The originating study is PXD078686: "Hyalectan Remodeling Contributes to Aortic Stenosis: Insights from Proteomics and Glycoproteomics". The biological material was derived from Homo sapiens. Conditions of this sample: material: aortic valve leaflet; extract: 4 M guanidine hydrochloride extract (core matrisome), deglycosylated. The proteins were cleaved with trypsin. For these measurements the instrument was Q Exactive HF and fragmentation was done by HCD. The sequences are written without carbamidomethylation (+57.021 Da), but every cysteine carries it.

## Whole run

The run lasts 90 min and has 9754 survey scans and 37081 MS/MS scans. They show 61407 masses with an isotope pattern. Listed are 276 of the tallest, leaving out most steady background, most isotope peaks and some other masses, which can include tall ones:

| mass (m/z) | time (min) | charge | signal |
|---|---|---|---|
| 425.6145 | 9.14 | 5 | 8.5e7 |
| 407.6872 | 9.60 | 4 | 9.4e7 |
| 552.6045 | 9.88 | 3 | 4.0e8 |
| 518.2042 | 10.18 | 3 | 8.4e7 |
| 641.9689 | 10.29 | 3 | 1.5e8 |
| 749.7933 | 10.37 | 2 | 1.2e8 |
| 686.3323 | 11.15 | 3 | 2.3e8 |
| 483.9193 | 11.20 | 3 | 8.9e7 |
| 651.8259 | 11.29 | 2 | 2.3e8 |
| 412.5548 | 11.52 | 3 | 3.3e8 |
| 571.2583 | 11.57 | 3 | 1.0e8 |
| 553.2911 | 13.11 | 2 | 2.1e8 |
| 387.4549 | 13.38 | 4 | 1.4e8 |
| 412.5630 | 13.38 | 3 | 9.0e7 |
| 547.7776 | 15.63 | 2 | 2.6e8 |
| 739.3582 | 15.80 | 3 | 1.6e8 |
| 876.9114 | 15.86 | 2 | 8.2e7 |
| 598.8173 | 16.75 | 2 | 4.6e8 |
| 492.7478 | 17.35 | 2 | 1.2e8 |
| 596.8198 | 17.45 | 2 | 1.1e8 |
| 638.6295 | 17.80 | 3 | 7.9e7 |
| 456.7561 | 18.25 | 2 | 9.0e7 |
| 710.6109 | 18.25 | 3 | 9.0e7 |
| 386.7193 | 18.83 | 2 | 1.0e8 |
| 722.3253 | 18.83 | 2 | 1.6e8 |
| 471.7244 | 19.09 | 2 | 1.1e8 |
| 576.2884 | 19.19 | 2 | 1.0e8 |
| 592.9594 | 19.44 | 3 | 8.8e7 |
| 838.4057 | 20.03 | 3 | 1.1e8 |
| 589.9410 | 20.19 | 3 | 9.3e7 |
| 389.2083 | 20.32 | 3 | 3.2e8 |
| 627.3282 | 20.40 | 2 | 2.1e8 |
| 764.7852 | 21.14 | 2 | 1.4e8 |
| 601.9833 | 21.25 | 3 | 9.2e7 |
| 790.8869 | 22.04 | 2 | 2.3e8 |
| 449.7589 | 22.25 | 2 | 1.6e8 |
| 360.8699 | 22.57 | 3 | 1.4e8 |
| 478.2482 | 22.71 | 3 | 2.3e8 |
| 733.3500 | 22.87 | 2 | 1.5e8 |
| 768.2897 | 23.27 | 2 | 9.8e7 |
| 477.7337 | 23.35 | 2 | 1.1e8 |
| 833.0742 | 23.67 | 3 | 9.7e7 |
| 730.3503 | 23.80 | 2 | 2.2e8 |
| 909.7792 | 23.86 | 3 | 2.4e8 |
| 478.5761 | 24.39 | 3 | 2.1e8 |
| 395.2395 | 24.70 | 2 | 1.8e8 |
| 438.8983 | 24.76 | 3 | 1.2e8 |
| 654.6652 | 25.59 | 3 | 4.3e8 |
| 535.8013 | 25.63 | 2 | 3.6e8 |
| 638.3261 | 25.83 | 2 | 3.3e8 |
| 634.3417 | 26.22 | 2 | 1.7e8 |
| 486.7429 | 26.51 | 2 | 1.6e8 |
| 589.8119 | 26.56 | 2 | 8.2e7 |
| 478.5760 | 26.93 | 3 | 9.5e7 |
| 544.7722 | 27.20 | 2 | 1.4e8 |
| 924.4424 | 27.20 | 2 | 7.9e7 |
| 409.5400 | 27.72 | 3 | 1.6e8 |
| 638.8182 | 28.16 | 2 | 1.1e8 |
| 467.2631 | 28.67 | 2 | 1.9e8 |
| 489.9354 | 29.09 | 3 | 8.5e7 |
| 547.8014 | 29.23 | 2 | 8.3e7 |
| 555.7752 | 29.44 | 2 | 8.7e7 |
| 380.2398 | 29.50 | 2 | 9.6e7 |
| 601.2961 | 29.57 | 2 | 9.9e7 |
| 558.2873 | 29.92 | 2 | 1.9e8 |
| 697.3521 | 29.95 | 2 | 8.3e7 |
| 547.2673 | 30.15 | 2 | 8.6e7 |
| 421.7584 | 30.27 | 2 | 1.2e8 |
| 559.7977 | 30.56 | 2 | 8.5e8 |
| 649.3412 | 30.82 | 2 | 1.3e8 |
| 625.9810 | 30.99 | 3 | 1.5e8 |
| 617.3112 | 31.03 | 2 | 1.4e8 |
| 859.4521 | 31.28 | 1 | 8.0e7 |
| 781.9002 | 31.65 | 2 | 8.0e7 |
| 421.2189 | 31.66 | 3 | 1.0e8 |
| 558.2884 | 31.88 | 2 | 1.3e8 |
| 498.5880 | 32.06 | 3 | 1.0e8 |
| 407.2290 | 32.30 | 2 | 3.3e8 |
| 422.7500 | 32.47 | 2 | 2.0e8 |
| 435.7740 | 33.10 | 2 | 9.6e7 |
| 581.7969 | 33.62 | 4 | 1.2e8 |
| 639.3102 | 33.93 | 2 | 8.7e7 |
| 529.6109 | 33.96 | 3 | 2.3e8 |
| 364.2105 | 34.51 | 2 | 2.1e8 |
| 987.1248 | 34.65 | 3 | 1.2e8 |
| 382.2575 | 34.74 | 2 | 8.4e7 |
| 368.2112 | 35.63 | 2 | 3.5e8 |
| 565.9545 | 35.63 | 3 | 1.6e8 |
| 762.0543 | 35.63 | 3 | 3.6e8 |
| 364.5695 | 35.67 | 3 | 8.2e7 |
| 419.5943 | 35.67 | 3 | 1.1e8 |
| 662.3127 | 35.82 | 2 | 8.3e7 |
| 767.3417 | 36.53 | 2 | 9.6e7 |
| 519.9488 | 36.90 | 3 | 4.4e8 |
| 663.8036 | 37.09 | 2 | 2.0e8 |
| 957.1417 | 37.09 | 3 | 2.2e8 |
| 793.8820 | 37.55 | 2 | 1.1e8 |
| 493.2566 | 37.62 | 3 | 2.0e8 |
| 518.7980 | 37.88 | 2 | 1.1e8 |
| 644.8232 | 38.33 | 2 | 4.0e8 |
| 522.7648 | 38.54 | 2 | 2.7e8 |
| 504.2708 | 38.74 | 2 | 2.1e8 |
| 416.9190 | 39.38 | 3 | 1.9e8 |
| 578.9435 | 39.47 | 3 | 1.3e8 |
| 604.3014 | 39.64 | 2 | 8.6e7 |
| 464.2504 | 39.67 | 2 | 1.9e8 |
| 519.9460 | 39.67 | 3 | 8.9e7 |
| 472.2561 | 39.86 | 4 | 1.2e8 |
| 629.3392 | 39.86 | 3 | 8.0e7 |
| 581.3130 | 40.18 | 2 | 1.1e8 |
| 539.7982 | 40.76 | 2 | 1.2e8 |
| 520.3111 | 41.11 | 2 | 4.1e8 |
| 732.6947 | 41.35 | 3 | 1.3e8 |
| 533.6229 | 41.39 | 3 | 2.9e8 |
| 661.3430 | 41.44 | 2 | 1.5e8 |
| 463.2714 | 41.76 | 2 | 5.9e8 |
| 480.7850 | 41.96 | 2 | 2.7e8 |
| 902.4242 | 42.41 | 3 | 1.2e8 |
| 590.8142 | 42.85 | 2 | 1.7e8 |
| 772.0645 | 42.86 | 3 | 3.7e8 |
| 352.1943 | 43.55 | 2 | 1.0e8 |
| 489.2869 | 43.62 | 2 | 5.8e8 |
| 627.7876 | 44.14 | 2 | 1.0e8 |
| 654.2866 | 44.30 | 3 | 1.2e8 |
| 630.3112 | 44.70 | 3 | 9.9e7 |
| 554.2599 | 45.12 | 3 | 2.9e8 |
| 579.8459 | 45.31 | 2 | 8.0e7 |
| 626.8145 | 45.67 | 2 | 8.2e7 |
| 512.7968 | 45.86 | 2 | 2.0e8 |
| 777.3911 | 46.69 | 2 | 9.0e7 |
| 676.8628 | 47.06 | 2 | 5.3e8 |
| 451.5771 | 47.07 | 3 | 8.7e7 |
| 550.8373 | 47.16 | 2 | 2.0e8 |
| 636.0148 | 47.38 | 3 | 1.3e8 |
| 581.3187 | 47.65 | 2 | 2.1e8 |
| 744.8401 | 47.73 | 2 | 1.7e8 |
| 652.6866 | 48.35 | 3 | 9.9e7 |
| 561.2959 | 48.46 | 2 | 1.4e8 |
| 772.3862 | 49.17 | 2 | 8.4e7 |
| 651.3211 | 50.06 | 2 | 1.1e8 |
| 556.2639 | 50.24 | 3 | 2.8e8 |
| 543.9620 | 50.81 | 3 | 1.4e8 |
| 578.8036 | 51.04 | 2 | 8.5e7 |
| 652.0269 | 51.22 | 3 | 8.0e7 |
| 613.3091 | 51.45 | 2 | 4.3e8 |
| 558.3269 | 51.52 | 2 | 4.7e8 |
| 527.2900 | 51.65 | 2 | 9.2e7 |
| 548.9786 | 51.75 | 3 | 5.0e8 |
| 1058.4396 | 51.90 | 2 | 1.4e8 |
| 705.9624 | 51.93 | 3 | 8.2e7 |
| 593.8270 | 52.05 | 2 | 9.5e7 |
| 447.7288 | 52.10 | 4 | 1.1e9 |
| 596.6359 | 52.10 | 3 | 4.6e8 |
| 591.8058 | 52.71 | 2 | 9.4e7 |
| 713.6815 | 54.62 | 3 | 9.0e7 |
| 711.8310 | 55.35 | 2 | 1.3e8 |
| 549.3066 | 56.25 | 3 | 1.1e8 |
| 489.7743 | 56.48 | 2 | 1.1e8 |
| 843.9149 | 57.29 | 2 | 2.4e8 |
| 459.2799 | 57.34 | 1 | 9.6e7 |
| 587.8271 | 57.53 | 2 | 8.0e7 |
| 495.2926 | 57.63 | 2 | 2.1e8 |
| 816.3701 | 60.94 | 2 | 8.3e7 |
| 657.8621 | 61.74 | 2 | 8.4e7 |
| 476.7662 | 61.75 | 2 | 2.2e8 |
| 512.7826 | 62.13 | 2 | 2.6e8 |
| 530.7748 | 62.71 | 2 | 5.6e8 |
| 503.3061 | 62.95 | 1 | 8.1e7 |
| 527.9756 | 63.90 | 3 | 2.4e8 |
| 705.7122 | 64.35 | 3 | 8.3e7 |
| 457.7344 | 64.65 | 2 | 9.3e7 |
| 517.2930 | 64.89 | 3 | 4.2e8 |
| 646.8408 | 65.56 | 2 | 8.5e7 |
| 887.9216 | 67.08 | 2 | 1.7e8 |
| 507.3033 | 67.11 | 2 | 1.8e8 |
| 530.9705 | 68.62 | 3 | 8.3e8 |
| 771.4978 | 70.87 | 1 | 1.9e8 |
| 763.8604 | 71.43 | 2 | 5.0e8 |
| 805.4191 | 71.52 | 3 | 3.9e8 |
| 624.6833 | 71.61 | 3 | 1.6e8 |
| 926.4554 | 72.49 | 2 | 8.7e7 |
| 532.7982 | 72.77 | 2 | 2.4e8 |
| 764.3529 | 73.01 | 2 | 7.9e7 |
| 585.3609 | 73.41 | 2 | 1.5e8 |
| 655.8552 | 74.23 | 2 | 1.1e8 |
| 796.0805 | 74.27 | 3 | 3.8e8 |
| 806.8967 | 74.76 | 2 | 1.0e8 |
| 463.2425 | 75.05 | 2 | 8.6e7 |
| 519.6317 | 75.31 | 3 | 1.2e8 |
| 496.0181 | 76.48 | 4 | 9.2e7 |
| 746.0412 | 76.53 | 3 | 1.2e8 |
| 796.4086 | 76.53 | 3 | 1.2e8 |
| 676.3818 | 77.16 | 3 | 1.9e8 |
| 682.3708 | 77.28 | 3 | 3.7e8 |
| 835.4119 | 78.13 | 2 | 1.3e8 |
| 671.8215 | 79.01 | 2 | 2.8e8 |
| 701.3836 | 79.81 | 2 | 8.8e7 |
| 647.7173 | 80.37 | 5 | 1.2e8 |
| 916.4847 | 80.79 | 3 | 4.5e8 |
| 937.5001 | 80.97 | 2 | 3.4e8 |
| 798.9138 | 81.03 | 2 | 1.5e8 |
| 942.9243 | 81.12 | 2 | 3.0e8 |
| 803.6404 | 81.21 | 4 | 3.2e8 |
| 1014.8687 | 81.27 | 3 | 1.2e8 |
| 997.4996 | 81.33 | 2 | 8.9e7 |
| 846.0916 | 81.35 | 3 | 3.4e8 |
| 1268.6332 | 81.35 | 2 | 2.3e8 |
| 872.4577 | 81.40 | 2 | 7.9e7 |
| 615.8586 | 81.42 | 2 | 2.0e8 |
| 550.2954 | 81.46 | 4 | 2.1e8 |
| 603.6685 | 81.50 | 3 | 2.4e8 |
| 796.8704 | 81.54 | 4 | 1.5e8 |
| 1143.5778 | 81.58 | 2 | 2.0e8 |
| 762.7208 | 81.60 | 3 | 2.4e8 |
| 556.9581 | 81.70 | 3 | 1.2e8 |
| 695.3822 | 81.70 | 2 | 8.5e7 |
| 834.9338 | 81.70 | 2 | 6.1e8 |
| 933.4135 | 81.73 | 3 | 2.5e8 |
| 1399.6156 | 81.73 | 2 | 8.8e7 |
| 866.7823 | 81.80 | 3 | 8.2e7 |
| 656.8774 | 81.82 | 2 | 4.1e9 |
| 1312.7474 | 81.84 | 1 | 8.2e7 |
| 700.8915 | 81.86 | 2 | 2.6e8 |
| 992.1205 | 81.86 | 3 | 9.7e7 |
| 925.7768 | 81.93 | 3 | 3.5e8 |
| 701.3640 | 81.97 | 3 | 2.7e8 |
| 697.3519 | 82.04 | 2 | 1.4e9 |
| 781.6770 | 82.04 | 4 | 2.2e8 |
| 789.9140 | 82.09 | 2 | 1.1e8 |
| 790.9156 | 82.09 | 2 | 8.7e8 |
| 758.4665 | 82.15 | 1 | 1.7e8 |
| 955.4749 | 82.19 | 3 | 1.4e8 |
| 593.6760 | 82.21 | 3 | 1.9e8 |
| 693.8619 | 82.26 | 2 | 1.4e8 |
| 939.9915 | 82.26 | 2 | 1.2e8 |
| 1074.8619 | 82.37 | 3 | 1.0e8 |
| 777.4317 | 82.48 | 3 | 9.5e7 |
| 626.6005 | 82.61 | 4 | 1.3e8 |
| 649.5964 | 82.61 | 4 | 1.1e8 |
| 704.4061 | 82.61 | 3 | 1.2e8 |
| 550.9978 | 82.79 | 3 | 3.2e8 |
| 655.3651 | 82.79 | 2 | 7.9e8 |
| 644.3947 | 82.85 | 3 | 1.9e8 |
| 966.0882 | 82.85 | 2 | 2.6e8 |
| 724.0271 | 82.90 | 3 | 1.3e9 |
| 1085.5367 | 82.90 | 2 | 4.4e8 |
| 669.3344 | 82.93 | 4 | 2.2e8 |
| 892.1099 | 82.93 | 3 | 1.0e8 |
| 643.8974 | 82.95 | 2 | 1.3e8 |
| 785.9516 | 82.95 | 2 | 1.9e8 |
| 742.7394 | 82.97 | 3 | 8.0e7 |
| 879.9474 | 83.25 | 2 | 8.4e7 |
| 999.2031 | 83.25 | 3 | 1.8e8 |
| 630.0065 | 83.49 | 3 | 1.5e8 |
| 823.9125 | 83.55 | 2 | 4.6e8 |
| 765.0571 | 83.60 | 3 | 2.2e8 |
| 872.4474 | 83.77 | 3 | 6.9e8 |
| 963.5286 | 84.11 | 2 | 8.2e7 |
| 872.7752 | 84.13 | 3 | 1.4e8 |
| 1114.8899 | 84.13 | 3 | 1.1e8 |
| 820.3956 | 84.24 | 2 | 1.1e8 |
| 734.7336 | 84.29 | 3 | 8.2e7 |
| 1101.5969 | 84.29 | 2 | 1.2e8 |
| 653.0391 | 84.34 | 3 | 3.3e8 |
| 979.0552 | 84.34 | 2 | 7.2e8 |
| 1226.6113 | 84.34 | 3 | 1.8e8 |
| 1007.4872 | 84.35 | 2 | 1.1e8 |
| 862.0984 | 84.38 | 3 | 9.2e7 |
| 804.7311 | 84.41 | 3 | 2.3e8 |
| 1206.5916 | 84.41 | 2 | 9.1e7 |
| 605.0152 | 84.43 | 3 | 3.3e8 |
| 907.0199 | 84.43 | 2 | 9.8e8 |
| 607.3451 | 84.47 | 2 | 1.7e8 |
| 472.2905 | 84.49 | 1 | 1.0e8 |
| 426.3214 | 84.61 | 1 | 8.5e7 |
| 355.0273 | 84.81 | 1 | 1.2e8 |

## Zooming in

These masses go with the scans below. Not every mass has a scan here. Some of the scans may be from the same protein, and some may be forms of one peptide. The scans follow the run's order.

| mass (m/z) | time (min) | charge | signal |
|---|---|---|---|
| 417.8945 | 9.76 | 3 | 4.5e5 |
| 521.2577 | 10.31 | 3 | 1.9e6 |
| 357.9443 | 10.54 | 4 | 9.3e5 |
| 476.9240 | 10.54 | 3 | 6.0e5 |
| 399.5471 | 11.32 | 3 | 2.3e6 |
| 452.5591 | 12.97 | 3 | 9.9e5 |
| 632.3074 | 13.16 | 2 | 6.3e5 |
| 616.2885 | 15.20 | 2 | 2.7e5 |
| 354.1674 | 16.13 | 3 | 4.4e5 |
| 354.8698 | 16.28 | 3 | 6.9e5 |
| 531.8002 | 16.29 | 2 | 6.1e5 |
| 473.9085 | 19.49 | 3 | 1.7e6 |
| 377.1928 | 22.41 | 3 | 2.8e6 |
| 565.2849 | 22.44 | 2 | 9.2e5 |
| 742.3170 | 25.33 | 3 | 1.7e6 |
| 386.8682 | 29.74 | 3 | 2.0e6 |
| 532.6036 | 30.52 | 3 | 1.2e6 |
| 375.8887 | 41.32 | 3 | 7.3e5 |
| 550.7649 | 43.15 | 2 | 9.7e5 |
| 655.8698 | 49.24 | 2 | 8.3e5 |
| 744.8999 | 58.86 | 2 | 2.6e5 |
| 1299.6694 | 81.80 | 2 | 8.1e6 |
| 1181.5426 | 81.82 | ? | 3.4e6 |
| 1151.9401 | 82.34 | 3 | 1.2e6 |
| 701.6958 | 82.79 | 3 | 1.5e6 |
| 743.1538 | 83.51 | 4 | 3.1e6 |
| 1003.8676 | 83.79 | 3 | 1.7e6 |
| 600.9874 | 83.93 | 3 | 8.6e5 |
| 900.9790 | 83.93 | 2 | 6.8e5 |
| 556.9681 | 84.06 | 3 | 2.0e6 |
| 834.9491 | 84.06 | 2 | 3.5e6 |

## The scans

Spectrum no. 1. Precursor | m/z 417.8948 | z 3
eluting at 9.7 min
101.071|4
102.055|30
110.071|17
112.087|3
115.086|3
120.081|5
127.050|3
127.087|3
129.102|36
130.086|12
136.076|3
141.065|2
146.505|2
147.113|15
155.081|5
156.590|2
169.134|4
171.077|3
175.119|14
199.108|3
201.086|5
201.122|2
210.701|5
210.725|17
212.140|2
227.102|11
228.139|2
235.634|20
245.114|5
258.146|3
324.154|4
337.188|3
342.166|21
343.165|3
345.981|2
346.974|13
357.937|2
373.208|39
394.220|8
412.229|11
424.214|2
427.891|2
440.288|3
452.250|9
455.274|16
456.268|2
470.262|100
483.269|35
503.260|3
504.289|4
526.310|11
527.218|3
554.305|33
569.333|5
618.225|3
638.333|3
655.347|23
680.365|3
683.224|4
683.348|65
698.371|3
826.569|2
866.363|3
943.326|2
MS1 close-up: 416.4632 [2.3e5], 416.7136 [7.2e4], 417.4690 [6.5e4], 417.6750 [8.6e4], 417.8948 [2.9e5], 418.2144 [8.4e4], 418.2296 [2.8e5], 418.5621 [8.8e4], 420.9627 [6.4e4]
Identified fragments: y1 147.113, y3 373.208, y4 470.262, y4++ 235.634, y5 569.333, y6 698.371, b4 412.229, b5 483.269, b6 554.305, b7 683.348, y1-H2O 129.102, y1-NH3 130.086, y2-H2O 258.146, y4-H2O 452.250, y6-H2O 680.365, b4-H2O 394.220, a5 455.274, a6 526.310, PG-CO internal 127.087, PG internal 155.081, PE-CO internal 199.108, AE internal 201.086, PE internal 227.102, PPE internal 324.154, imm(E) 102.055, imm(R-NH3) 112.087
Peptide candidates: {"RPGTAAEVPPEK": 0.99}
Protein: Adipocyte enhancer-binding protein 1 (AEBP1, Q8IUX7)

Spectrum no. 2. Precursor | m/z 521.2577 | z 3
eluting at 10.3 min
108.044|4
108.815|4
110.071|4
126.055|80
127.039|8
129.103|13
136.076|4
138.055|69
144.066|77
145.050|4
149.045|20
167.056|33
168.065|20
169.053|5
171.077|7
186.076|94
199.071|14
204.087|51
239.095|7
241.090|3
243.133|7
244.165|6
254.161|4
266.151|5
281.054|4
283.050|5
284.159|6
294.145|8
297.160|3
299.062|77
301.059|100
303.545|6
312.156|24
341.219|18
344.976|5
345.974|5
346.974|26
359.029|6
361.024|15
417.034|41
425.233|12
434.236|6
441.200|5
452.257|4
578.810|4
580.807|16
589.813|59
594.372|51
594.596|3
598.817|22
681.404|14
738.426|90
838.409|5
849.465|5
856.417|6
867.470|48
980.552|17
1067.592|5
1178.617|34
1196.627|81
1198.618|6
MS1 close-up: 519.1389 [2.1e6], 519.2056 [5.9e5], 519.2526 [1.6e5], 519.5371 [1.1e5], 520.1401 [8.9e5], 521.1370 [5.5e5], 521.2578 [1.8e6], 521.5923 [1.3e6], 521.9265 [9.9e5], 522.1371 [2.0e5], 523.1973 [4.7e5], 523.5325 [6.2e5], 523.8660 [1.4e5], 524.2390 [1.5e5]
Identified fragments: y2 244.165, y3 341.219, y5 594.372, y6 681.404, y7 738.426, y8 867.470, y8++ 434.236, y9 980.552, y10 1067.592, b8 856.417, y1-H2O 129.103, y8-H2O 849.465, y8-H2O++ 425.233, b2-H2O 199.071, b3-H2O 312.156, b4-H2O 441.200, b8-H2O 838.409, HexNAc fragment oxonium 138.055, HexNAc fragment oxonium 144.066, HexNAc-2H2O oxonium 168.065, HexNAc-H2O oxonium 186.076, HexNAc oxonium 204.087, Y0++ 598.817, Y0 1196.627, LE internal 243.133, PR internal 254.161
Peptide candidates: {"ESLEGSPRPPK with O-linked sugar of composition HexNAc1Hex1 (+365.132 Da) (unlocalised)": 0.90}
Protein: Adipocyte enhancer-binding protein 1 (AEBP1, Q8IUX7)

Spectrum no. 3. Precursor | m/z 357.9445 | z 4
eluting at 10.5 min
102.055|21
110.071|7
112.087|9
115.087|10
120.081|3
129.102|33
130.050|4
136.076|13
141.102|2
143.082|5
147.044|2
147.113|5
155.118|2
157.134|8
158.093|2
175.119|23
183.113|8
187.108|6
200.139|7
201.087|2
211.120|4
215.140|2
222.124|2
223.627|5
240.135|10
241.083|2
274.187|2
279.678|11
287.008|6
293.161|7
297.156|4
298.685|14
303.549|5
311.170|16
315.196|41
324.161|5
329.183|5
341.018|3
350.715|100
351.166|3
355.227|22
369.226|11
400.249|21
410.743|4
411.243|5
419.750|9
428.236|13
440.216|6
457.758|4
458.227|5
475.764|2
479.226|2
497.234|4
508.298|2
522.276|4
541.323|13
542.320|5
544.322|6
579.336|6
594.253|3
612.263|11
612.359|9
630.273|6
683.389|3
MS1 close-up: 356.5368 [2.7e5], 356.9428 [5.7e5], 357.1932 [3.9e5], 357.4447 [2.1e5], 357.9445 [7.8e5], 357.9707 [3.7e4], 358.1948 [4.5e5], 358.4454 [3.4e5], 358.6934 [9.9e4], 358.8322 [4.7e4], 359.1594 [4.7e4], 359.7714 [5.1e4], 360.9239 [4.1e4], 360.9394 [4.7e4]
Identified fragments: y1 175.119, y4++ 279.678, y5++ 315.196, y6++ 350.715, y7++ 400.249, y8++ 457.758, b3 329.183, b4 458.227, b6 630.273, y1-NH3 158.093, y3-NH3 428.236, y4-NH3 541.323, y5-NH3 612.359, y6-NH3 683.389, b2-H2O 240.135, b3-H2O 311.170, b4-H2O 440.216, b5-H2O 497.234, b6-H2O 612.263, a1 102.055, AA-CO internal 115.087, AA internal 143.082, KA internal 200.139, AE internal 201.087, imm(R-NH3) 112.087
Peptide candidates: {"EKAEGDVAALNRR": 0.99}
Protein: Tropomyosin alpha-4 chain (TPM4, P67936)

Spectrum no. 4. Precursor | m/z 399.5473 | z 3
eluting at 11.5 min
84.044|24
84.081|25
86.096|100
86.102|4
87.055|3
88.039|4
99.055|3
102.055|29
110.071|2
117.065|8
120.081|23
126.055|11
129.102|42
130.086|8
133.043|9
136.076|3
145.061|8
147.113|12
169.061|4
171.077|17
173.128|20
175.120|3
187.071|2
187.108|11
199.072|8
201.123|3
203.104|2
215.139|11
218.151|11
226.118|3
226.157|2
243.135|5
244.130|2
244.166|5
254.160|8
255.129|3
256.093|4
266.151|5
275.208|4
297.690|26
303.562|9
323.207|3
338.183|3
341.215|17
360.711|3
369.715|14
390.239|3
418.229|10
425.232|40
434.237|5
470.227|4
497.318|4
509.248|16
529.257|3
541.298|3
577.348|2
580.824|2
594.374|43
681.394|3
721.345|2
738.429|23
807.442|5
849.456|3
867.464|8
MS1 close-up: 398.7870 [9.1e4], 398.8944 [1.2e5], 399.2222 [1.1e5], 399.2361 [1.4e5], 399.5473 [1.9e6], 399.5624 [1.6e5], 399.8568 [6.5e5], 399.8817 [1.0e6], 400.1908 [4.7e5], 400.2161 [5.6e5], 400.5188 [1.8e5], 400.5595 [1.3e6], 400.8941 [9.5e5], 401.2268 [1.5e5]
Identified fragments: y1 147.113, y2 244.166, y3 341.215, y4 497.318, y5 594.374, y5++ 297.690, y6 681.394, y7 738.429, y7++ 369.715, y8 867.464, y8++ 434.237, y1-H2O 129.102, y1-NH3 130.086, y3-H2O 323.207, y5-NH3 577.348, y7-H2O++ 360.711, y8-H2O 849.456, y8-H2O++ 425.232, b2-H2O 199.072, a1 102.055, GS-CO internal 117.065, GS internal 145.061, EG-H2O internal 169.061, SL-CO internal 173.128, EG internal 187.071, SL internal 201.123, LE-CO internal 215.139, LE internal 243.135, PR internal 254.160, imm(E-H2O) 84.044, imm(K-NH3) 84.081, imm(L/I) 86.096
Peptide candidates: {"ESLEGSPRPPK": 0.99}
Protein: Adipocyte enhancer-binding protein 1 (AEBP1, Q8IUX7)

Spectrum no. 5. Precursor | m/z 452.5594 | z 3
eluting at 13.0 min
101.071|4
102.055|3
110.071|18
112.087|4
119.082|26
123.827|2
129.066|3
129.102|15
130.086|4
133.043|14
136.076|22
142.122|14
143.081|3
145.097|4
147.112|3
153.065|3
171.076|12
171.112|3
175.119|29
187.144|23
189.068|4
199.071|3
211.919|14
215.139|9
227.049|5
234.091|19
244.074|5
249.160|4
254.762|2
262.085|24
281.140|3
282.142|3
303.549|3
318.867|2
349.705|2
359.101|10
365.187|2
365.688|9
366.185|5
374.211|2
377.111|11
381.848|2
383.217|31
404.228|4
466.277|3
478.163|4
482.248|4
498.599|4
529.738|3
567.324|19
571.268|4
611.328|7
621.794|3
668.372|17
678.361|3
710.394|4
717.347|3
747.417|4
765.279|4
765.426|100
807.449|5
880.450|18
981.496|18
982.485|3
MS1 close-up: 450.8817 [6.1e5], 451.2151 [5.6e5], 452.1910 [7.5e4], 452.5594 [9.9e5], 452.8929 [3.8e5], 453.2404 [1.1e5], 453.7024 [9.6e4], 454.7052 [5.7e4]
Identified fragments: y1 175.119, y3 466.277, y4 567.324, y5 668.372, y6 765.426, y6++ 383.217, y7 880.450, y8 981.496, y9++ 571.268, y10++ 621.794, b2 215.139, y6-H2O 747.417, y6-H2O++ 374.211, y8-H2O++ 482.248, a2 187.144, TC-CO internal 234.091, TC-H2O internal 244.074, TC internal 262.085, CTD-H2O internal 359.101, CTD internal 377.111, TCTD internal 478.163, imm(R-NH3) 112.087, imm(C(cam)) 133.043, imm(Y) 136.076
Peptide candidates: {"ITCTDPTTYKR": 0.99}
Protein: Aggrecan core protein (ACAN, P16112)

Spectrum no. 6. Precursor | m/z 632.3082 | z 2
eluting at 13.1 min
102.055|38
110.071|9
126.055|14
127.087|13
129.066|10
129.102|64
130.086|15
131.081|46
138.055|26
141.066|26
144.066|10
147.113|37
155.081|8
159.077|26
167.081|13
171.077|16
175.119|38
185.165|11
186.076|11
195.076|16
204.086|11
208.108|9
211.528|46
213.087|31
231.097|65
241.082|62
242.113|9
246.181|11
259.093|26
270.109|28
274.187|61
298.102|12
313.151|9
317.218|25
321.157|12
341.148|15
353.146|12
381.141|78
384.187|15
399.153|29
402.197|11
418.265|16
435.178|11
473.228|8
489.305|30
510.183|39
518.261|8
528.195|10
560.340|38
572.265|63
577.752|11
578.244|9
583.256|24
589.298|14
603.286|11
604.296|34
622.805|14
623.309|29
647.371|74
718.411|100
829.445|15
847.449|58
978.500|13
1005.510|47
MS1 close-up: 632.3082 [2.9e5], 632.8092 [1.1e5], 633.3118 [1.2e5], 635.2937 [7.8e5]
Identified fragments: y1 147.113, y2 246.181, y3 317.218, y4 418.265, y5 489.305, y6 560.340, y7 647.371, y8 718.411, y9 847.449, y11 1005.510, b2 259.093, y1-H2O 129.102, y1-NH3 130.086, y9-H2O 829.445, b2-H2O 241.082, b3-H2O 298.102, b4-H2O 399.153, b5-H2O 528.195, a1 102.055, a2 231.097, GT-CO internal 131.081, GT-H2O internal 141.066, GT internal 159.077
Peptide candidates: {"EEGTEASAATAVK": 0.99}
Protein: Alpha-1-antichymotrypsin (SERPINA3, P01011)

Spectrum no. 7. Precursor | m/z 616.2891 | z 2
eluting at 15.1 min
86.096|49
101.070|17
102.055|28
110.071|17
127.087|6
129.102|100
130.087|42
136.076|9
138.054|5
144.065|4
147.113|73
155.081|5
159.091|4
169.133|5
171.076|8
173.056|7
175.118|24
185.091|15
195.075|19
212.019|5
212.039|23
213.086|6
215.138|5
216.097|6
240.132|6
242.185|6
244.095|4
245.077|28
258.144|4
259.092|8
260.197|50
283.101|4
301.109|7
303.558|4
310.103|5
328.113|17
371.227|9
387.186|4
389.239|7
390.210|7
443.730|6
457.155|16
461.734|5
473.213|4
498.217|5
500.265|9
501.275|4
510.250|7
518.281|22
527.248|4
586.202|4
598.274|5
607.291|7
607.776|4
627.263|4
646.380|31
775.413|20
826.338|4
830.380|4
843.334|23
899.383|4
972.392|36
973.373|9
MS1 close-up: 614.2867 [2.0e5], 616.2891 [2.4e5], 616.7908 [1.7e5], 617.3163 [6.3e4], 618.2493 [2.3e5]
Identified fragments: y1 147.113, y2 260.197, y3 389.239, y4 518.281, y5 646.380, y6 775.413, y8++ 510.250, b2 213.086, b3 328.113, b4 457.155, b5 586.202, b7 843.334, b8 972.392, y1-H2O 129.102, y1-NH3 130.087, y2-H2O 242.185, y3-H2O 371.227, y4-H2O 500.265, y7-H2O++ 443.730, b2-H2O 195.075, b3-H2O 310.103, a2 185.091, p-H2O++ 607.291, p-NH3++ 607.776, EK-H2O internal 240.132, DE internal 245.077, EK internal 258.144, EE internal 259.092, EEK internal 387.186, imm(L/I) 86.096, imm(Q) 101.070, imm(E) 102.055
Peptide candidates: {"[Gln->pyro-Glu]-QTDEEKEELK": 0.99}
Protein: Adipocyte enhancer-binding protein 1 (AEBP1, Q8IUX7)

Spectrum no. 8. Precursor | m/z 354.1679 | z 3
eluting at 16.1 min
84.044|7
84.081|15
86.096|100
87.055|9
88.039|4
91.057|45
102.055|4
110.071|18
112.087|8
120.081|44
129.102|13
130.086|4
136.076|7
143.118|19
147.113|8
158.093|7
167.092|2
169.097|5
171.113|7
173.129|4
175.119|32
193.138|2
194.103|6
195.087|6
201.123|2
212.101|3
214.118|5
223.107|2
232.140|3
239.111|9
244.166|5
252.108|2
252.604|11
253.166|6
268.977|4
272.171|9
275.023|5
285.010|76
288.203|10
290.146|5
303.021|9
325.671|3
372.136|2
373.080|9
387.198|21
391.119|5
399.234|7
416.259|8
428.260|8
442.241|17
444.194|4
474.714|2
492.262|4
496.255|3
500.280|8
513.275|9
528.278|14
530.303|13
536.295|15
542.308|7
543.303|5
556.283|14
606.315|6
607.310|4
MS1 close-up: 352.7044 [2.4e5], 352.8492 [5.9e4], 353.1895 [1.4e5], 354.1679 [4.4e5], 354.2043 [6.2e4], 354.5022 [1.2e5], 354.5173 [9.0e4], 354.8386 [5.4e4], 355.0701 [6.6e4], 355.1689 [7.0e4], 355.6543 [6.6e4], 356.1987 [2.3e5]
Identified fragments: y1 175.119, y2 272.171, y3 387.198, y3++ 194.103, y1-NH3 158.093, imm(L/I) 86.096, imm(D) 88.039, imm(H) 110.071, imm(R-NH3) 112.087, imm(F) 120.081
Peptide candidates: {"[Acetyl]-M[Oxidation]SHLFDPR": 0.35, "anything else": 0.65}
Protein: Forkhead box protein L1 (FOXL1, Q12952), if the peptide is right

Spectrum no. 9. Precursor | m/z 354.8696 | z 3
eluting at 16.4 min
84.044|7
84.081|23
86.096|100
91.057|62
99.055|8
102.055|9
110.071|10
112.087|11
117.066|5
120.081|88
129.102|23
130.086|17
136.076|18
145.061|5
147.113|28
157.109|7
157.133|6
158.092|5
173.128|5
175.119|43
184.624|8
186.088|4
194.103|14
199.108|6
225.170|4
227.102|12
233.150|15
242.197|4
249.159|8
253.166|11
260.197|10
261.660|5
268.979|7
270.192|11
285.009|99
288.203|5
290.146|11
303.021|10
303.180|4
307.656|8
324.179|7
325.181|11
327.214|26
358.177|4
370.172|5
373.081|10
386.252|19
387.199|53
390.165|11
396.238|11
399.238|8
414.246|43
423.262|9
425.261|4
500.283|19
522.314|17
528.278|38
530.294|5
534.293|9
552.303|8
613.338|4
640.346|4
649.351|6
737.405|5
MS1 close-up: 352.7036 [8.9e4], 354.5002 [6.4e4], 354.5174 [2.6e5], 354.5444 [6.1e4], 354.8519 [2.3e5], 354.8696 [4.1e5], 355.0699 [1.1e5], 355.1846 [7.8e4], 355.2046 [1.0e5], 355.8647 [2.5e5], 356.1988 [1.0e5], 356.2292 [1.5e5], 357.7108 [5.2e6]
Identified fragments: y1 147.113, y2 260.197, y3 423.262, y4 552.303, y5 649.351, y5++ 325.181, b2 270.192, b3 327.214, b4 414.246, b6 640.346, y1-H2O 129.102, y1-NH3 130.086, y4-H2O 534.293, b2-NH3 253.166, b4-H2O 396.238, a2 242.197, a4 386.252, PEY internal 390.165, imm(E-H2O) 84.044, imm(K-NH3) 84.081, imm(L/I) 86.096, imm(E) 102.055, imm(R-NH3) 112.087, imm(Y) 136.076
Peptide candidates: {"RIGSPEYIK": 0.99}
Protein: EGF-like repeat and discoidin I-like domain-containing protein 3 (EDIL3, O43854)

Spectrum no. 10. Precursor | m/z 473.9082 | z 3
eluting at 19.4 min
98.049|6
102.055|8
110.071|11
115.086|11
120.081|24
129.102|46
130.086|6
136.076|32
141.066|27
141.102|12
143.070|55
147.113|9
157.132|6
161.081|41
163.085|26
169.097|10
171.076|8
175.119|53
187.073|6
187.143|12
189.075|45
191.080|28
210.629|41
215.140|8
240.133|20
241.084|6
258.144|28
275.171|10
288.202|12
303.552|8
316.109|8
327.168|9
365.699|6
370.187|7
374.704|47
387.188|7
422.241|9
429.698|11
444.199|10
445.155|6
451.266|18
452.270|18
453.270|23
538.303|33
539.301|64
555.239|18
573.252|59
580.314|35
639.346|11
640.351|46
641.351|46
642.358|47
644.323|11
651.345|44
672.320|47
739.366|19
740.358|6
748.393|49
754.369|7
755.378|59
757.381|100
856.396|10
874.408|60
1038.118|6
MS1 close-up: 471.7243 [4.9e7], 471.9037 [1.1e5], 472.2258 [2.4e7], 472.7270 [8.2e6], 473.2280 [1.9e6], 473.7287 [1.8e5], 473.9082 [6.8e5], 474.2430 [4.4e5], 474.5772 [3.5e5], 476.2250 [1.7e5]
Identified fragments: y1 147.113, y2 275.171, y3 422.241, y5 580.314, y6 651.345, y7 748.393, y7++ 374.704, b2 258.144, b3 387.188, b5 573.252, b6 672.320, y1-H2O 129.102, y1-NH3 130.086, y7-H2O++ 365.699, b2-H2O 240.133, b5-H2O 555.239, a6 644.323, PASA internal 327.168, EEGE internal 445.155, imm(E) 102.055, imm(F) 120.081
Peptide candidates: {"KEEGEVPASAFQK": 0.99}
Protein: Caveolae-associated protein 3 (CAVIN3, Q969G5)

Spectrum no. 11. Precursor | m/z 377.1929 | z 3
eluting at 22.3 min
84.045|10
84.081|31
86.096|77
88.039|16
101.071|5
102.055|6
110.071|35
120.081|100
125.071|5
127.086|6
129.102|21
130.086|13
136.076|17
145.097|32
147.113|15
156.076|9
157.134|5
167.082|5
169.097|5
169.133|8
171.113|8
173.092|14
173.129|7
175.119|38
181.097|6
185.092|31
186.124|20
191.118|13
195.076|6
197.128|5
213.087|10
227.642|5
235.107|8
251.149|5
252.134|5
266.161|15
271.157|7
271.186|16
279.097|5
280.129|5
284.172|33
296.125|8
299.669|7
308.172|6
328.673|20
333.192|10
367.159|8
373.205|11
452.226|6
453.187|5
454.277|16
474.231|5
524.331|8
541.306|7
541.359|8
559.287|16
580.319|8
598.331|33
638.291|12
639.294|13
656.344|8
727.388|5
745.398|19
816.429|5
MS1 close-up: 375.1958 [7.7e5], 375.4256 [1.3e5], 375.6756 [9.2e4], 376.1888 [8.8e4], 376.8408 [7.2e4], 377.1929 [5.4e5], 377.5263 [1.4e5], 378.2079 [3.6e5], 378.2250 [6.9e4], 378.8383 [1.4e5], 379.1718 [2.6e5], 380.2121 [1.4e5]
Identified fragments: y1 147.113, y2 284.172, y4 454.277, y4++ 227.642, y5 541.306, y5++ 271.157, y6 598.331, y6++ 299.669, y7 745.398, y7++ 373.205, y8 816.429, b2 213.087, y1-H2O 129.102, y1-NH3 130.086, y2-H2O 266.161, y6-H2O 580.319, y7-H2O 727.388, b2-H2O 195.076, b3-H2O 296.125, b4-H2O 367.159, a1 88.039, a2 185.092, TA-CO internal 145.097, GI internal 171.113, TA internal 173.092, IH internal 251.149, GIH internal 308.172, PTAFG internal 474.231, imm(K-NH3) 84.081, imm(L/I) 86.096, imm(H) 110.071, imm(F) 120.081
Peptide candidates: {"DPTAFGSGIHK": 0.99}
Protein: Hyaluronan and proteoglycan link protein 1 (HAPLN1, P10915)

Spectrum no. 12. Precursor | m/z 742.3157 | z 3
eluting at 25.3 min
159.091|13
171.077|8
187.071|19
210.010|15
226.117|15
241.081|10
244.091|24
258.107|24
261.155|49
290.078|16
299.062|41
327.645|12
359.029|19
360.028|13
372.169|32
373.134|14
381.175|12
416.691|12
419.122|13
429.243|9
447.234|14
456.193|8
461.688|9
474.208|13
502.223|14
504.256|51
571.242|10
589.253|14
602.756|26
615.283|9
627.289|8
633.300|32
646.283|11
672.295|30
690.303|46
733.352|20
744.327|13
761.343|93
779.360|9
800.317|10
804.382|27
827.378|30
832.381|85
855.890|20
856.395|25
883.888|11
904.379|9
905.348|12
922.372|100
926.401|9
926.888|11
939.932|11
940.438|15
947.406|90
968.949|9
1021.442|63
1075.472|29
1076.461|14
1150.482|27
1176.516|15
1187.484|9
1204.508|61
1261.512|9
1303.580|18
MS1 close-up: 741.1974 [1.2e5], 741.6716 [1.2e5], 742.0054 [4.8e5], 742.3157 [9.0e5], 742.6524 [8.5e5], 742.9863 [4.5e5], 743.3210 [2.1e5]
Identified fragments: y2 261.155, y3 447.234, y4 504.256, y5 633.300, y7 922.372, y7++ 461.688, y8 1021.442, y9 1150.482, y16++ 926.888, b4 502.223, b5 589.253, b6 690.303, b7 761.343, b7++ 381.175, b8 832.381, b8++ 416.691, b9 947.406, b9++ 474.208, b10 1075.472, b11 1204.508, b11++ 602.756, b12 1303.580, y5-H2O 615.283, y7-NH3 905.348, y10-NH3 1261.512, b5-H2O 571.242, b6-H2O 672.295, b7-NH3 744.327, b7-H2O++ 372.169, b11-NH3 1187.484, a7 733.352, a8 804.382, a11 1176.516, AD internal 187.071, DQ internal 244.091, QE internal 258.107, CE internal 290.078, DQE internal 373.134, CEE internal 419.122, imm(W) 159.091
Peptide candidates: {"RESESTAADQEVCEEGWNK": 0.99}
Protein: a variant or close relative of Aggrecan core protein (ACAN, P16112)

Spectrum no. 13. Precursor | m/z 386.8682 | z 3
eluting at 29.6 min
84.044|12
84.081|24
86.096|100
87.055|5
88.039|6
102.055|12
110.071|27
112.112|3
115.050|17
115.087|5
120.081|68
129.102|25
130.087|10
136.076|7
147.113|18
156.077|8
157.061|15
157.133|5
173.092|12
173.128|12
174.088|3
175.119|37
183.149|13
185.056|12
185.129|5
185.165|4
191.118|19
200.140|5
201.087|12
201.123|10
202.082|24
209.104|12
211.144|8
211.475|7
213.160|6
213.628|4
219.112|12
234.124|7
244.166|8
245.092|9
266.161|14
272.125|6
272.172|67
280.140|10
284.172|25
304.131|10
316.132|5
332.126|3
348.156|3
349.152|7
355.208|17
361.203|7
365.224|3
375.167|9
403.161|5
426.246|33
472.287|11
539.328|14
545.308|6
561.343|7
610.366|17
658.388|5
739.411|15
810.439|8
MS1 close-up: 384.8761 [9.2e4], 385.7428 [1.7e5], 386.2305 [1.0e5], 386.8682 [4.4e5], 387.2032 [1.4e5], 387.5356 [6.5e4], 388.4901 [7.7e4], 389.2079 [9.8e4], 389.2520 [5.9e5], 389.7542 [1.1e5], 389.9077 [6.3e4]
Identified fragments: y1 147.113, y2 284.172, y3 355.208, y4 426.246, y4++ 213.628, y5 539.328, y6 610.366, y7 739.411, y8 810.439, b2 202.082, b3 349.152, y1-H2O 129.102, y1-NH3 130.087, y2-H2O 266.161, y7-H2O++ 361.203, b2-NH3 185.056, b3-NH3 332.126, b4-NH3 403.161, a2 174.088, AL-CO internal 157.133, AE-CO internal 173.092, AL internal 185.129, FA-CO internal 191.118, AE internal 201.087, AH internal 209.104, FA internal 219.112, AEA internal 272.125, AAH internal 280.140, FAE internal 348.156, imm(E-H2O) 84.044, imm(K-NH3) 84.081, imm(L/I) 86.096, imm(N) 87.055, imm(E) 102.055, imm(H) 110.071, imm(F) 120.081
Peptide candidates: {"SNFAEALAAHK": 0.99}
Protein: Protein disulfide-isomerase (P4HB, P07237)

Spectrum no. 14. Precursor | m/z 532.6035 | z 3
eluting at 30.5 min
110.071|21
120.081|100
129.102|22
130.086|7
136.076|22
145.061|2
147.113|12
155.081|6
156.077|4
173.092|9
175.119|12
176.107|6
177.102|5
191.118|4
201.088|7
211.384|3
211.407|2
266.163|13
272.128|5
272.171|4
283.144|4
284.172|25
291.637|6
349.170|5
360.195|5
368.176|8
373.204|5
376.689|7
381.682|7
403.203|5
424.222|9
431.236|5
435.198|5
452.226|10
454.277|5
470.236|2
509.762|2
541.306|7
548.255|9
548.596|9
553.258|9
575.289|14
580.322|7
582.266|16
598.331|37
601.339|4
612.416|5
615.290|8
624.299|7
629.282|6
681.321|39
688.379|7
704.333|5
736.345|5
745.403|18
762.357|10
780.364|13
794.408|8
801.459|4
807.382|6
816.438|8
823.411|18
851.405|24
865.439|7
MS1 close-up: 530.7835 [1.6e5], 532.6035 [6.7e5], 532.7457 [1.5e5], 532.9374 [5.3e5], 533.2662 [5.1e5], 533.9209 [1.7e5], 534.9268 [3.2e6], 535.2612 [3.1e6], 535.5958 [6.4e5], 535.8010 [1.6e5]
Relative to scan 11, the neutral mass is about 466.23 Da heavier. The peaks in common include that scan's y1, y2, y4, y5, y6, y7, y7++ and y8.
Identified fragments: y1 147.113, y2 284.172, y4 454.277, y5 541.306, y6 598.331, y7 745.403, y7++ 373.204, y8 816.438, b4 582.266, b4++ 291.637, b6 780.364, b7 851.405, y1-H2O 129.102, y1-NH3 130.086, y2-H2O 266.163, y6-H2O 580.322, b6-H2O 762.357, b6-H2O++ 381.682, a2 283.144, a7 823.411, GS internal 145.061, TA-H2O internal 155.081, TA internal 173.092, YRD internal 435.198, RDPT internal 470.236, imm(H) 110.071, imm(F) 120.081, imm(Y) 136.076
Peptide candidates: {"FYRDPTAFGSGIHK": 0.99}
Protein: Hyaluronan and proteoglycan link protein 1 (HAPLN1, P10915)

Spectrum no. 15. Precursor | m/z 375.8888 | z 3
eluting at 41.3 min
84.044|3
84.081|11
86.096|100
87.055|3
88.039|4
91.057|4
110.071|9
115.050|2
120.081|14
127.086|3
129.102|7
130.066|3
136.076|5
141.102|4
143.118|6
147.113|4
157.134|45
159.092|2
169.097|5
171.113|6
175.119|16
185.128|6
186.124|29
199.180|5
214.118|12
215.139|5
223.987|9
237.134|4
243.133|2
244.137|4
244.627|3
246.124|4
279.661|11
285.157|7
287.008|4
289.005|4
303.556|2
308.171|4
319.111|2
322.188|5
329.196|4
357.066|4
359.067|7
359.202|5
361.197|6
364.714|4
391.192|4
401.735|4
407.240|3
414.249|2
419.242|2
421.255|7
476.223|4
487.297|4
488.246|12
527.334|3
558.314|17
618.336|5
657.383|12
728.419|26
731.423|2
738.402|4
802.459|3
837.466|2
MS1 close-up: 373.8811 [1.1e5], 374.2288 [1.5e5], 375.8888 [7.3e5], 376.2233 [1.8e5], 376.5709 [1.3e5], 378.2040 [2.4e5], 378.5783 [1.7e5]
Identified fragments: y1 175.119, y2 322.188, y3 421.255, y4 558.314, y4++ 279.661, y5 657.383, y5++ 329.196, y6 728.419, y6++ 364.714, y7++ 414.249, b2 185.128, a2 157.134, VA-CO internal 143.118, VA internal 171.113, NV-CO internal 186.124, NV internal 214.118, VH internal 237.134, NVA internal 285.157, AVH internal 308.171, VAVH internal 407.240, imm(L/I) 86.096, imm(N) 87.055, imm(H) 110.071, imm(F) 120.081
Peptide candidates: {"AINVAVHVFR": 0.99}
Protein: Transthyretin (TTR, P02766)

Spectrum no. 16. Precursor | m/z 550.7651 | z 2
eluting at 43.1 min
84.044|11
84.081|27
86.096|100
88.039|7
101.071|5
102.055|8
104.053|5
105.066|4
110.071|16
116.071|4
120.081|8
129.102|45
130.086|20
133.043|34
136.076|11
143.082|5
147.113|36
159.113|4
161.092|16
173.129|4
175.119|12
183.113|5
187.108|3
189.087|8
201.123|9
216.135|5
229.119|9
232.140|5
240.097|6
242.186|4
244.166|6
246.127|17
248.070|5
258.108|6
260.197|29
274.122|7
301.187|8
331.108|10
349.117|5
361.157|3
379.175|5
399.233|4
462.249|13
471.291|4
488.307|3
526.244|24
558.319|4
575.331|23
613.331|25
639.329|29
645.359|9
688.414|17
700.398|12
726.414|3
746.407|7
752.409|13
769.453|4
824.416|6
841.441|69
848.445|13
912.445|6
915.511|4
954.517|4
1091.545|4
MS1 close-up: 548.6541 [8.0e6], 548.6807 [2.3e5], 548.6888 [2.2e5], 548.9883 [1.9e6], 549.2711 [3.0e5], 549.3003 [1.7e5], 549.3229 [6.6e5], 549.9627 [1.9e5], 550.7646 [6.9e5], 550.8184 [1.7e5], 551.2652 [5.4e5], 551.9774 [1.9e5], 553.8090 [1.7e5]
Identified fragments: y1 175.119, y2 232.140, y3 379.175, y4 526.244, y5 639.329, y6 752.409, y7 912.445, b2 189.087, b3 349.117, y4-CH4SO 462.249, y5-CH4SO 575.331, y6-CH4SO 688.414, y7-CH4SO 848.445, b3-H2O 331.108, a2 161.092, SCL internal 361.157, imm(L/I) 86.096, imm(M) 104.053, imm(F) 120.081, imm(C(cam)) 133.043
Peptide candidates: {"TSCLLFM[Oxidation]GR": 0.99}
Protein: Heparin cofactor 2 (SERPIND1, P05546)

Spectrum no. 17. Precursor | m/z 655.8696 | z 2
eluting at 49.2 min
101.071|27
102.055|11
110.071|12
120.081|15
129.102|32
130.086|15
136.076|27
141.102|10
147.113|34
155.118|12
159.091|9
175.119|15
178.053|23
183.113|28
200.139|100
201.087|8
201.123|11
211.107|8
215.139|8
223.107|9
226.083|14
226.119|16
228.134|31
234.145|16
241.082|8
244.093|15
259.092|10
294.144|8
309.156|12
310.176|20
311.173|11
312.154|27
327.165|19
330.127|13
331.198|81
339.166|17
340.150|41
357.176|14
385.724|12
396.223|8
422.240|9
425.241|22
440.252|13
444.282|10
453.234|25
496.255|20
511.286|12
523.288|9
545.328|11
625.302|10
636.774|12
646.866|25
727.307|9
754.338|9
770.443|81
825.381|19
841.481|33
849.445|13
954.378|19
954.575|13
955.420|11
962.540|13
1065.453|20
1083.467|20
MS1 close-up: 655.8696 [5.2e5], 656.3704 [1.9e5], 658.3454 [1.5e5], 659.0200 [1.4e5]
Identified fragments: y1 147.113, y2 234.145, y3 331.198, y4 444.282, y5 545.328, y7 770.443, y7++ 385.724, y8 841.481, b2 244.093, b3 357.176, y1-H2O 129.102, y1-NH3 130.086, b2-H2O 226.083, b3-H2O 339.166, b3-NH3 340.150, b4-NH3 453.234, b5-H2O 523.288, b8-H2O 849.445, b9-H2O 962.540, a1 101.071, p-H2O++ 646.866, TL internal 215.139, PQ internal 226.119, PQT-H2O internal 309.156, PQT internal 327.165, PQTL internal 440.252
Peptide candidates: {"QN[Deamidated]LLAPQTLPSK": 0.98}
Protein: a variant or close relative of Osteopontin (SPP1, P10451)

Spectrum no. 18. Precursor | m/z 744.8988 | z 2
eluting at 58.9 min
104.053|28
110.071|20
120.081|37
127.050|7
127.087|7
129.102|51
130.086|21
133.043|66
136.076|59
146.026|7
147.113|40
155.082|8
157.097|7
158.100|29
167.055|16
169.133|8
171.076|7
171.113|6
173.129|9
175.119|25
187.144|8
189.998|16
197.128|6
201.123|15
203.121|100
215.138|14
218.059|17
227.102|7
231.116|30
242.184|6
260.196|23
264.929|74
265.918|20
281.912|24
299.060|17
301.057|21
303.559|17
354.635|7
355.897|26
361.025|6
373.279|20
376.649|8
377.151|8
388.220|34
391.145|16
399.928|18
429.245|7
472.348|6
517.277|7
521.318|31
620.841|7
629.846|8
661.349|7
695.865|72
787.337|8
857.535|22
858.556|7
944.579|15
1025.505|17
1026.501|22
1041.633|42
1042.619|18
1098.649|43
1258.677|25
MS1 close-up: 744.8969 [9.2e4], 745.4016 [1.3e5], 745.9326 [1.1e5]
Identified fragments: y1 147.113, y2 260.196, y3 373.279, y4 472.348, y8 857.535, y9 944.579, y10 1041.633, y10++ 521.318, y11 1098.649, y12 1258.677, y12++ 629.846, b2 231.116, b3 391.145, y1-H2O 129.102, y1-NH3 130.086, y2-H2O 242.184, y12-H2O++ 620.841, a2 203.121, imm(M) 104.053, imm(C(cam)) 133.043
Peptide candidates: {"MVCGPSGSQLVLLK": 0.99}
Protein: Hepatocyte growth factor-like protein (MST1, P26927)

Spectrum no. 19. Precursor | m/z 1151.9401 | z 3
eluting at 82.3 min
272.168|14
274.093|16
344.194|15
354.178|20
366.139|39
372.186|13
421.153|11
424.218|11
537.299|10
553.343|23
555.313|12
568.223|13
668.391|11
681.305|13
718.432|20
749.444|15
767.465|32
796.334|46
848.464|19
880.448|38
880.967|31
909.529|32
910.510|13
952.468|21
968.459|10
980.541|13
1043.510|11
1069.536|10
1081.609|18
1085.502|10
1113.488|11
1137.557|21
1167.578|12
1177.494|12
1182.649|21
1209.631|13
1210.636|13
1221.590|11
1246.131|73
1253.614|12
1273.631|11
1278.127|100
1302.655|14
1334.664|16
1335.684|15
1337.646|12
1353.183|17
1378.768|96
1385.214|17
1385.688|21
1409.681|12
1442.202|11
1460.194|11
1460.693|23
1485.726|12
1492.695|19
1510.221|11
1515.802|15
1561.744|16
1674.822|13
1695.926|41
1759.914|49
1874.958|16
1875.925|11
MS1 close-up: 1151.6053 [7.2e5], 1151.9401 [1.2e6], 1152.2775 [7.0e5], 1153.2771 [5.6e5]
Identified fragments: y2 272.168, y5 553.343, y9 909.529, y10 980.541, y11 1081.609, y12 1182.649, y14 1378.768, y15 1515.802, y17 1759.914, y17++ 880.448, y18 1874.958, y23++ 1278.127, y24++ 1334.664, y25++ 1385.214, y17-CH4SO 1695.926, y17-CH4SO++ 848.464, y23-CH4SO++ 1246.131, y25-CH4SO++ 1353.183, b8-H2O 767.465, PCY internal 421.153, PCYF internal 568.223, PCYFI internal 681.305, PCYFID internal 796.334
Peptide candidates: {"VLLGTSLTIPCYFIDPM[Oxidation]HPVTTAPSTAPLAPR isolated at M+1": 0.55, "VLLGTSLTIPCYFIDP[Oxidation]MHPVTTAPSTAPLAPR isolated at M+1": 0.35}
These differ only in where the modification sits.
Protein: Aggrecan core protein (ACAN, P16112)

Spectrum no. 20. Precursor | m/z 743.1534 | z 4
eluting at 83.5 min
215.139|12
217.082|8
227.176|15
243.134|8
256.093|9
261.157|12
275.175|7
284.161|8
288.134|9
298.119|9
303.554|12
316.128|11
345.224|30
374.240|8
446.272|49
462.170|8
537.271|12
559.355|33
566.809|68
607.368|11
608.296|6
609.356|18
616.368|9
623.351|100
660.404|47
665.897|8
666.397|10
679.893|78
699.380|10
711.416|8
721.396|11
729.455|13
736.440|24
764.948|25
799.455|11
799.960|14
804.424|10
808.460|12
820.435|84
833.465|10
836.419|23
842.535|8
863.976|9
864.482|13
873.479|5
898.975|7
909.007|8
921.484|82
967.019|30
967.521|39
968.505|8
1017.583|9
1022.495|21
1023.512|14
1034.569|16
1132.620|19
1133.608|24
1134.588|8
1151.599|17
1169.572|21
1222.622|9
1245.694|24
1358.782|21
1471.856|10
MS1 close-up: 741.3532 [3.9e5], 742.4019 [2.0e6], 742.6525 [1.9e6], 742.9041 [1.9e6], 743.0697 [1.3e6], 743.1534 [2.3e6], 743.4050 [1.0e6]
Identified fragments: -
Peptide candidates: unassigned

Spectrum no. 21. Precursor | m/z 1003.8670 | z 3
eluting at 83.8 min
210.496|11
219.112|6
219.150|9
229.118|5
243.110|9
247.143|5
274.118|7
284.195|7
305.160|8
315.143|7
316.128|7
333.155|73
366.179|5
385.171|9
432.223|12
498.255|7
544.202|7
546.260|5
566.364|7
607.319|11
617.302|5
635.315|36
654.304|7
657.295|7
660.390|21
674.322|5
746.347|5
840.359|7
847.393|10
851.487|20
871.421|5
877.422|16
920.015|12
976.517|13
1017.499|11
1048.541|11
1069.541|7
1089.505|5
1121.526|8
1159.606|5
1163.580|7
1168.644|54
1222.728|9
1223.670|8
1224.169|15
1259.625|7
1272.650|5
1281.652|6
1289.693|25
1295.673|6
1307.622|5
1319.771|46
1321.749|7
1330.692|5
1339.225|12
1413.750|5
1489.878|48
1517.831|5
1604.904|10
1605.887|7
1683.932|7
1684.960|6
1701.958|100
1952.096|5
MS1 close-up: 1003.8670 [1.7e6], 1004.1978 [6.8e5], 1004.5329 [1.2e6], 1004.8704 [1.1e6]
Identified fragments: y10 1222.728, y11 1319.771, y11++ 660.390, y13 1489.878, y14 1604.904, y15 1701.958, y15++ 851.487, y16++ 920.015, y17 1952.096, y21++ 1168.644, y23++ 1289.693, y24++ 1339.225, b3 333.155, b4 432.223, b5 546.260, b6 674.322, y15-H2O 1683.932, y15-NH3 1684.960, y22-H2O++ 1223.670, y22-NH3++ 1224.169, y24-NH3++ 1330.692, b3-H2O 315.143, b3-NH3 316.128, b6-NH3 657.295, a3 305.160, AF internal 219.112, FV-CO internal 219.150, DL internal 229.118, NQ internal 243.110, FV internal 247.143, DLH internal 366.179, PTAD internal 385.171, PTADL internal 498.255, PTADLH internal 635.315
Peptide candidates: {"NAFVNQPTADLHPN[Deamidated]GLPPSYTIILLFR": 0.90}
Protein: Collagen alpha-1(XII) chain (COL12A1, Q99715)

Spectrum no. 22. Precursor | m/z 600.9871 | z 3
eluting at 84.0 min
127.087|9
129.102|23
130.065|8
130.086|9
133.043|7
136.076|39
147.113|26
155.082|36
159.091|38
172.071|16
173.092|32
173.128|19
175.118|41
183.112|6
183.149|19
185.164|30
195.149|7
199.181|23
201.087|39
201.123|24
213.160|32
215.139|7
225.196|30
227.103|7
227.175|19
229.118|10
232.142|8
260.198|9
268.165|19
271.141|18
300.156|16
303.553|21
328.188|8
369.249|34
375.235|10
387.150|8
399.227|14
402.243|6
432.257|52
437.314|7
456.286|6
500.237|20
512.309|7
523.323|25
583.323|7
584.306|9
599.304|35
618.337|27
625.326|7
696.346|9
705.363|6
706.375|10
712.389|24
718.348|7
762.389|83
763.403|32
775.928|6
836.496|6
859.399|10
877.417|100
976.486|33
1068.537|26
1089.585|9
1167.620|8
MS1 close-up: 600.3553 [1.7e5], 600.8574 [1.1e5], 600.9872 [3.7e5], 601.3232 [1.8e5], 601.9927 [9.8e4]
Identified fragments: y1 175.118, y2 232.142, y4 432.257, y5 618.337, y6 705.363, y7 762.389, y8 877.417, y9 976.486, b2 201.087, b4 387.150, b5 500.237, b6 599.304, b7 712.389, y8-H2O 859.399, a2 173.092, SI-CO internal 173.128, SI-H2O internal 183.112, IV-CO internal 185.164, LL-CO internal 199.181, SI internal 201.123, IV internal 213.160, LL internal 227.175, DI internal 229.118, ADI internal 300.156, DIV internal 328.188, ADIV internal 399.227, imm(W) 159.091
Peptide candidates: {"AEADIVLLVDGSWSIGR": 0.99}
Protein: Collagen alpha-1(XII) chain (COL12A1, Q99715)

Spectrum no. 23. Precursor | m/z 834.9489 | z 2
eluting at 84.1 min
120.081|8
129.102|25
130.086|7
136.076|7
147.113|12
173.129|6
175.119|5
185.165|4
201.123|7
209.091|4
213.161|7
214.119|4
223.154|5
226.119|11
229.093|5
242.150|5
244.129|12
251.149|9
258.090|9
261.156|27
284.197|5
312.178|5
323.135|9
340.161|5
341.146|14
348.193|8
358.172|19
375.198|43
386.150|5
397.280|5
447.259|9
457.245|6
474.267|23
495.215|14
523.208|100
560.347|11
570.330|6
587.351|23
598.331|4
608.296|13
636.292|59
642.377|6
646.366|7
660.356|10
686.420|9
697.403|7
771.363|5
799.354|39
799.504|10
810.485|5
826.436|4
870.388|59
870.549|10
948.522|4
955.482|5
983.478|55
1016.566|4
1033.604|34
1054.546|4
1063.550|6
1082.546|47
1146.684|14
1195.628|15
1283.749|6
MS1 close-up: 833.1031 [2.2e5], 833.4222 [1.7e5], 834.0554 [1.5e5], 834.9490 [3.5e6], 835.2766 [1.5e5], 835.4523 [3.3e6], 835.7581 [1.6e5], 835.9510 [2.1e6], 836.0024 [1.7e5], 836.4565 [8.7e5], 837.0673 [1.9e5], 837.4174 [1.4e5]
Identified fragments: y1 175.119, y4 474.267, y5 587.351, y6 686.420, y7 799.504, b8 870.388, b9 983.478, b10 1082.546, b11 1195.628, y4-NH3 457.245, y5-NH3 570.330, a9 955.482, a10 1054.546, p-NH3++ 826.436
Peptide candidates: {"EQRNGPGMLVLTPTR": 0.90}
Protein: Probable ATP-dependent RNA helicase DDX53 (DDX53, Q86TM3)

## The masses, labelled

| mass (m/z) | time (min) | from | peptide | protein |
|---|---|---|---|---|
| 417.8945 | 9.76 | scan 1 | RPGTAAEVPPEK | AEBP1 |
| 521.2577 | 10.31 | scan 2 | ESLEGSPRPPK plus O-linked sugar of composition HexNAc1Hex1 (+365.132 Da), site not determined | AEBP1 |
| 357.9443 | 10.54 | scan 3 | EKAEGDVAALNRR | TPM4 |
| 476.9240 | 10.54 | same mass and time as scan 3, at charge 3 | EKAEGDVAALNRR | TPM4 |
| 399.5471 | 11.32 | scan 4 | ESLEGSPRPPK | AEBP1 |
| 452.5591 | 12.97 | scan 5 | ITCTDPTTYKR | ACAN |
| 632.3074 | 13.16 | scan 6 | EEGTEASAATAVK | SERPINA3 |
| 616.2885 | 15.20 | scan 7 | [Gln->pyro-Glu]-QTDEEKEELK | AEBP1 |
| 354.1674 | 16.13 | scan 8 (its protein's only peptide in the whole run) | [Acetyl]-M[Oxidation]SHLFDPR (only a guess) | FOXL1, if the peptide is right (rests on one peptide) |
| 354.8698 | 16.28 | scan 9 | RIGSPEYIK | EDIL3 |
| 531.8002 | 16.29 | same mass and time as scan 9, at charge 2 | RIGSPEYIK | EDIL3 |
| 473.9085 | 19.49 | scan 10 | KEEGEVPASAFQK | CAVIN3 |
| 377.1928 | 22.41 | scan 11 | DPTAFGSGIHK | HAPLN1 |
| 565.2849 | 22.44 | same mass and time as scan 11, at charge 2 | DPTAFGSGIHK | HAPLN1 |
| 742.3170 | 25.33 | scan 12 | RESESTAADQEVCEEGWNK | a variant or close relative of ACAN |
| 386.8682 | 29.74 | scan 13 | SNFAEALAAHK | P4HB |
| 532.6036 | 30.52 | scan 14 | FYRDPTAFGSGIHK | HAPLN1 |
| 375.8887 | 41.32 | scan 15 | AINVAVHVFR | TTR |
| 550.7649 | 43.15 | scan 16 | TSCLLFM[Oxidation]GR | SERPIND1 |
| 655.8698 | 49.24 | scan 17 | QN[Deamidated]LLAPQTLPSK | a variant or close relative of SPP1 |
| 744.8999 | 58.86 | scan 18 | MVCGPSGSQLVLLK | MST1 |
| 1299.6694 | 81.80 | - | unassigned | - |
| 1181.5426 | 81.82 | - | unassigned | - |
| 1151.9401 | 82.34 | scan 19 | VLLGTSLTIPCYFIDPM[Oxidation]HPVTTAPSTAPLAPR isolated at M+1 (site uncertain) | ACAN |
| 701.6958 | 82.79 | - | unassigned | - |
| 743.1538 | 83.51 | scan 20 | unassigned | - |
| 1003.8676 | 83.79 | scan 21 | NAFVNQPTADLHPN[Deamidated]GLPPSYTIILLFR | COL12A1 |
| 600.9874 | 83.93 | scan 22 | AEADIVLLVDGSWSIGR | COL12A1 |
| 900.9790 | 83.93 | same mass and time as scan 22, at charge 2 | AEADIVLLVDGSWSIGR | COL12A1 |
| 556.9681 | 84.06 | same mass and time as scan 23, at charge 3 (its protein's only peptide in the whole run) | EQRNGPGMLVLTPTR | DDX53 (rests on one peptide) |
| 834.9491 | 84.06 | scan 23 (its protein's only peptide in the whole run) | EQRNGPGMLVLTPTR | DDX53 (rests on one peptide) |

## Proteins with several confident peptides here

- Scans 1, 2, 4 and 7: 3 peptides of Adipocyte enhancer-binding protein 1 (AEBP1, Q8IUX7). These scans cover residues 78-89, 108-118 and 331-340 of its 1158 residues.
- Scans 5, 12 and 19: 3 peptides of Aggrecan core protein (ACAN, P16112) or of its close relatives.
- Scans 11 and 14: 2 peptides of Hyaluronan and proteoglycan link protein 1 (HAPLN1, P10915). These scans cover residues 63-76 of its 354 residues.
- Scans 21 and 22: 2 peptides of Collagen alpha-1(XII) chain (COL12A1, Q99715). These scans cover residues 1196-1212 and 2558-2584 of its 3063 residues.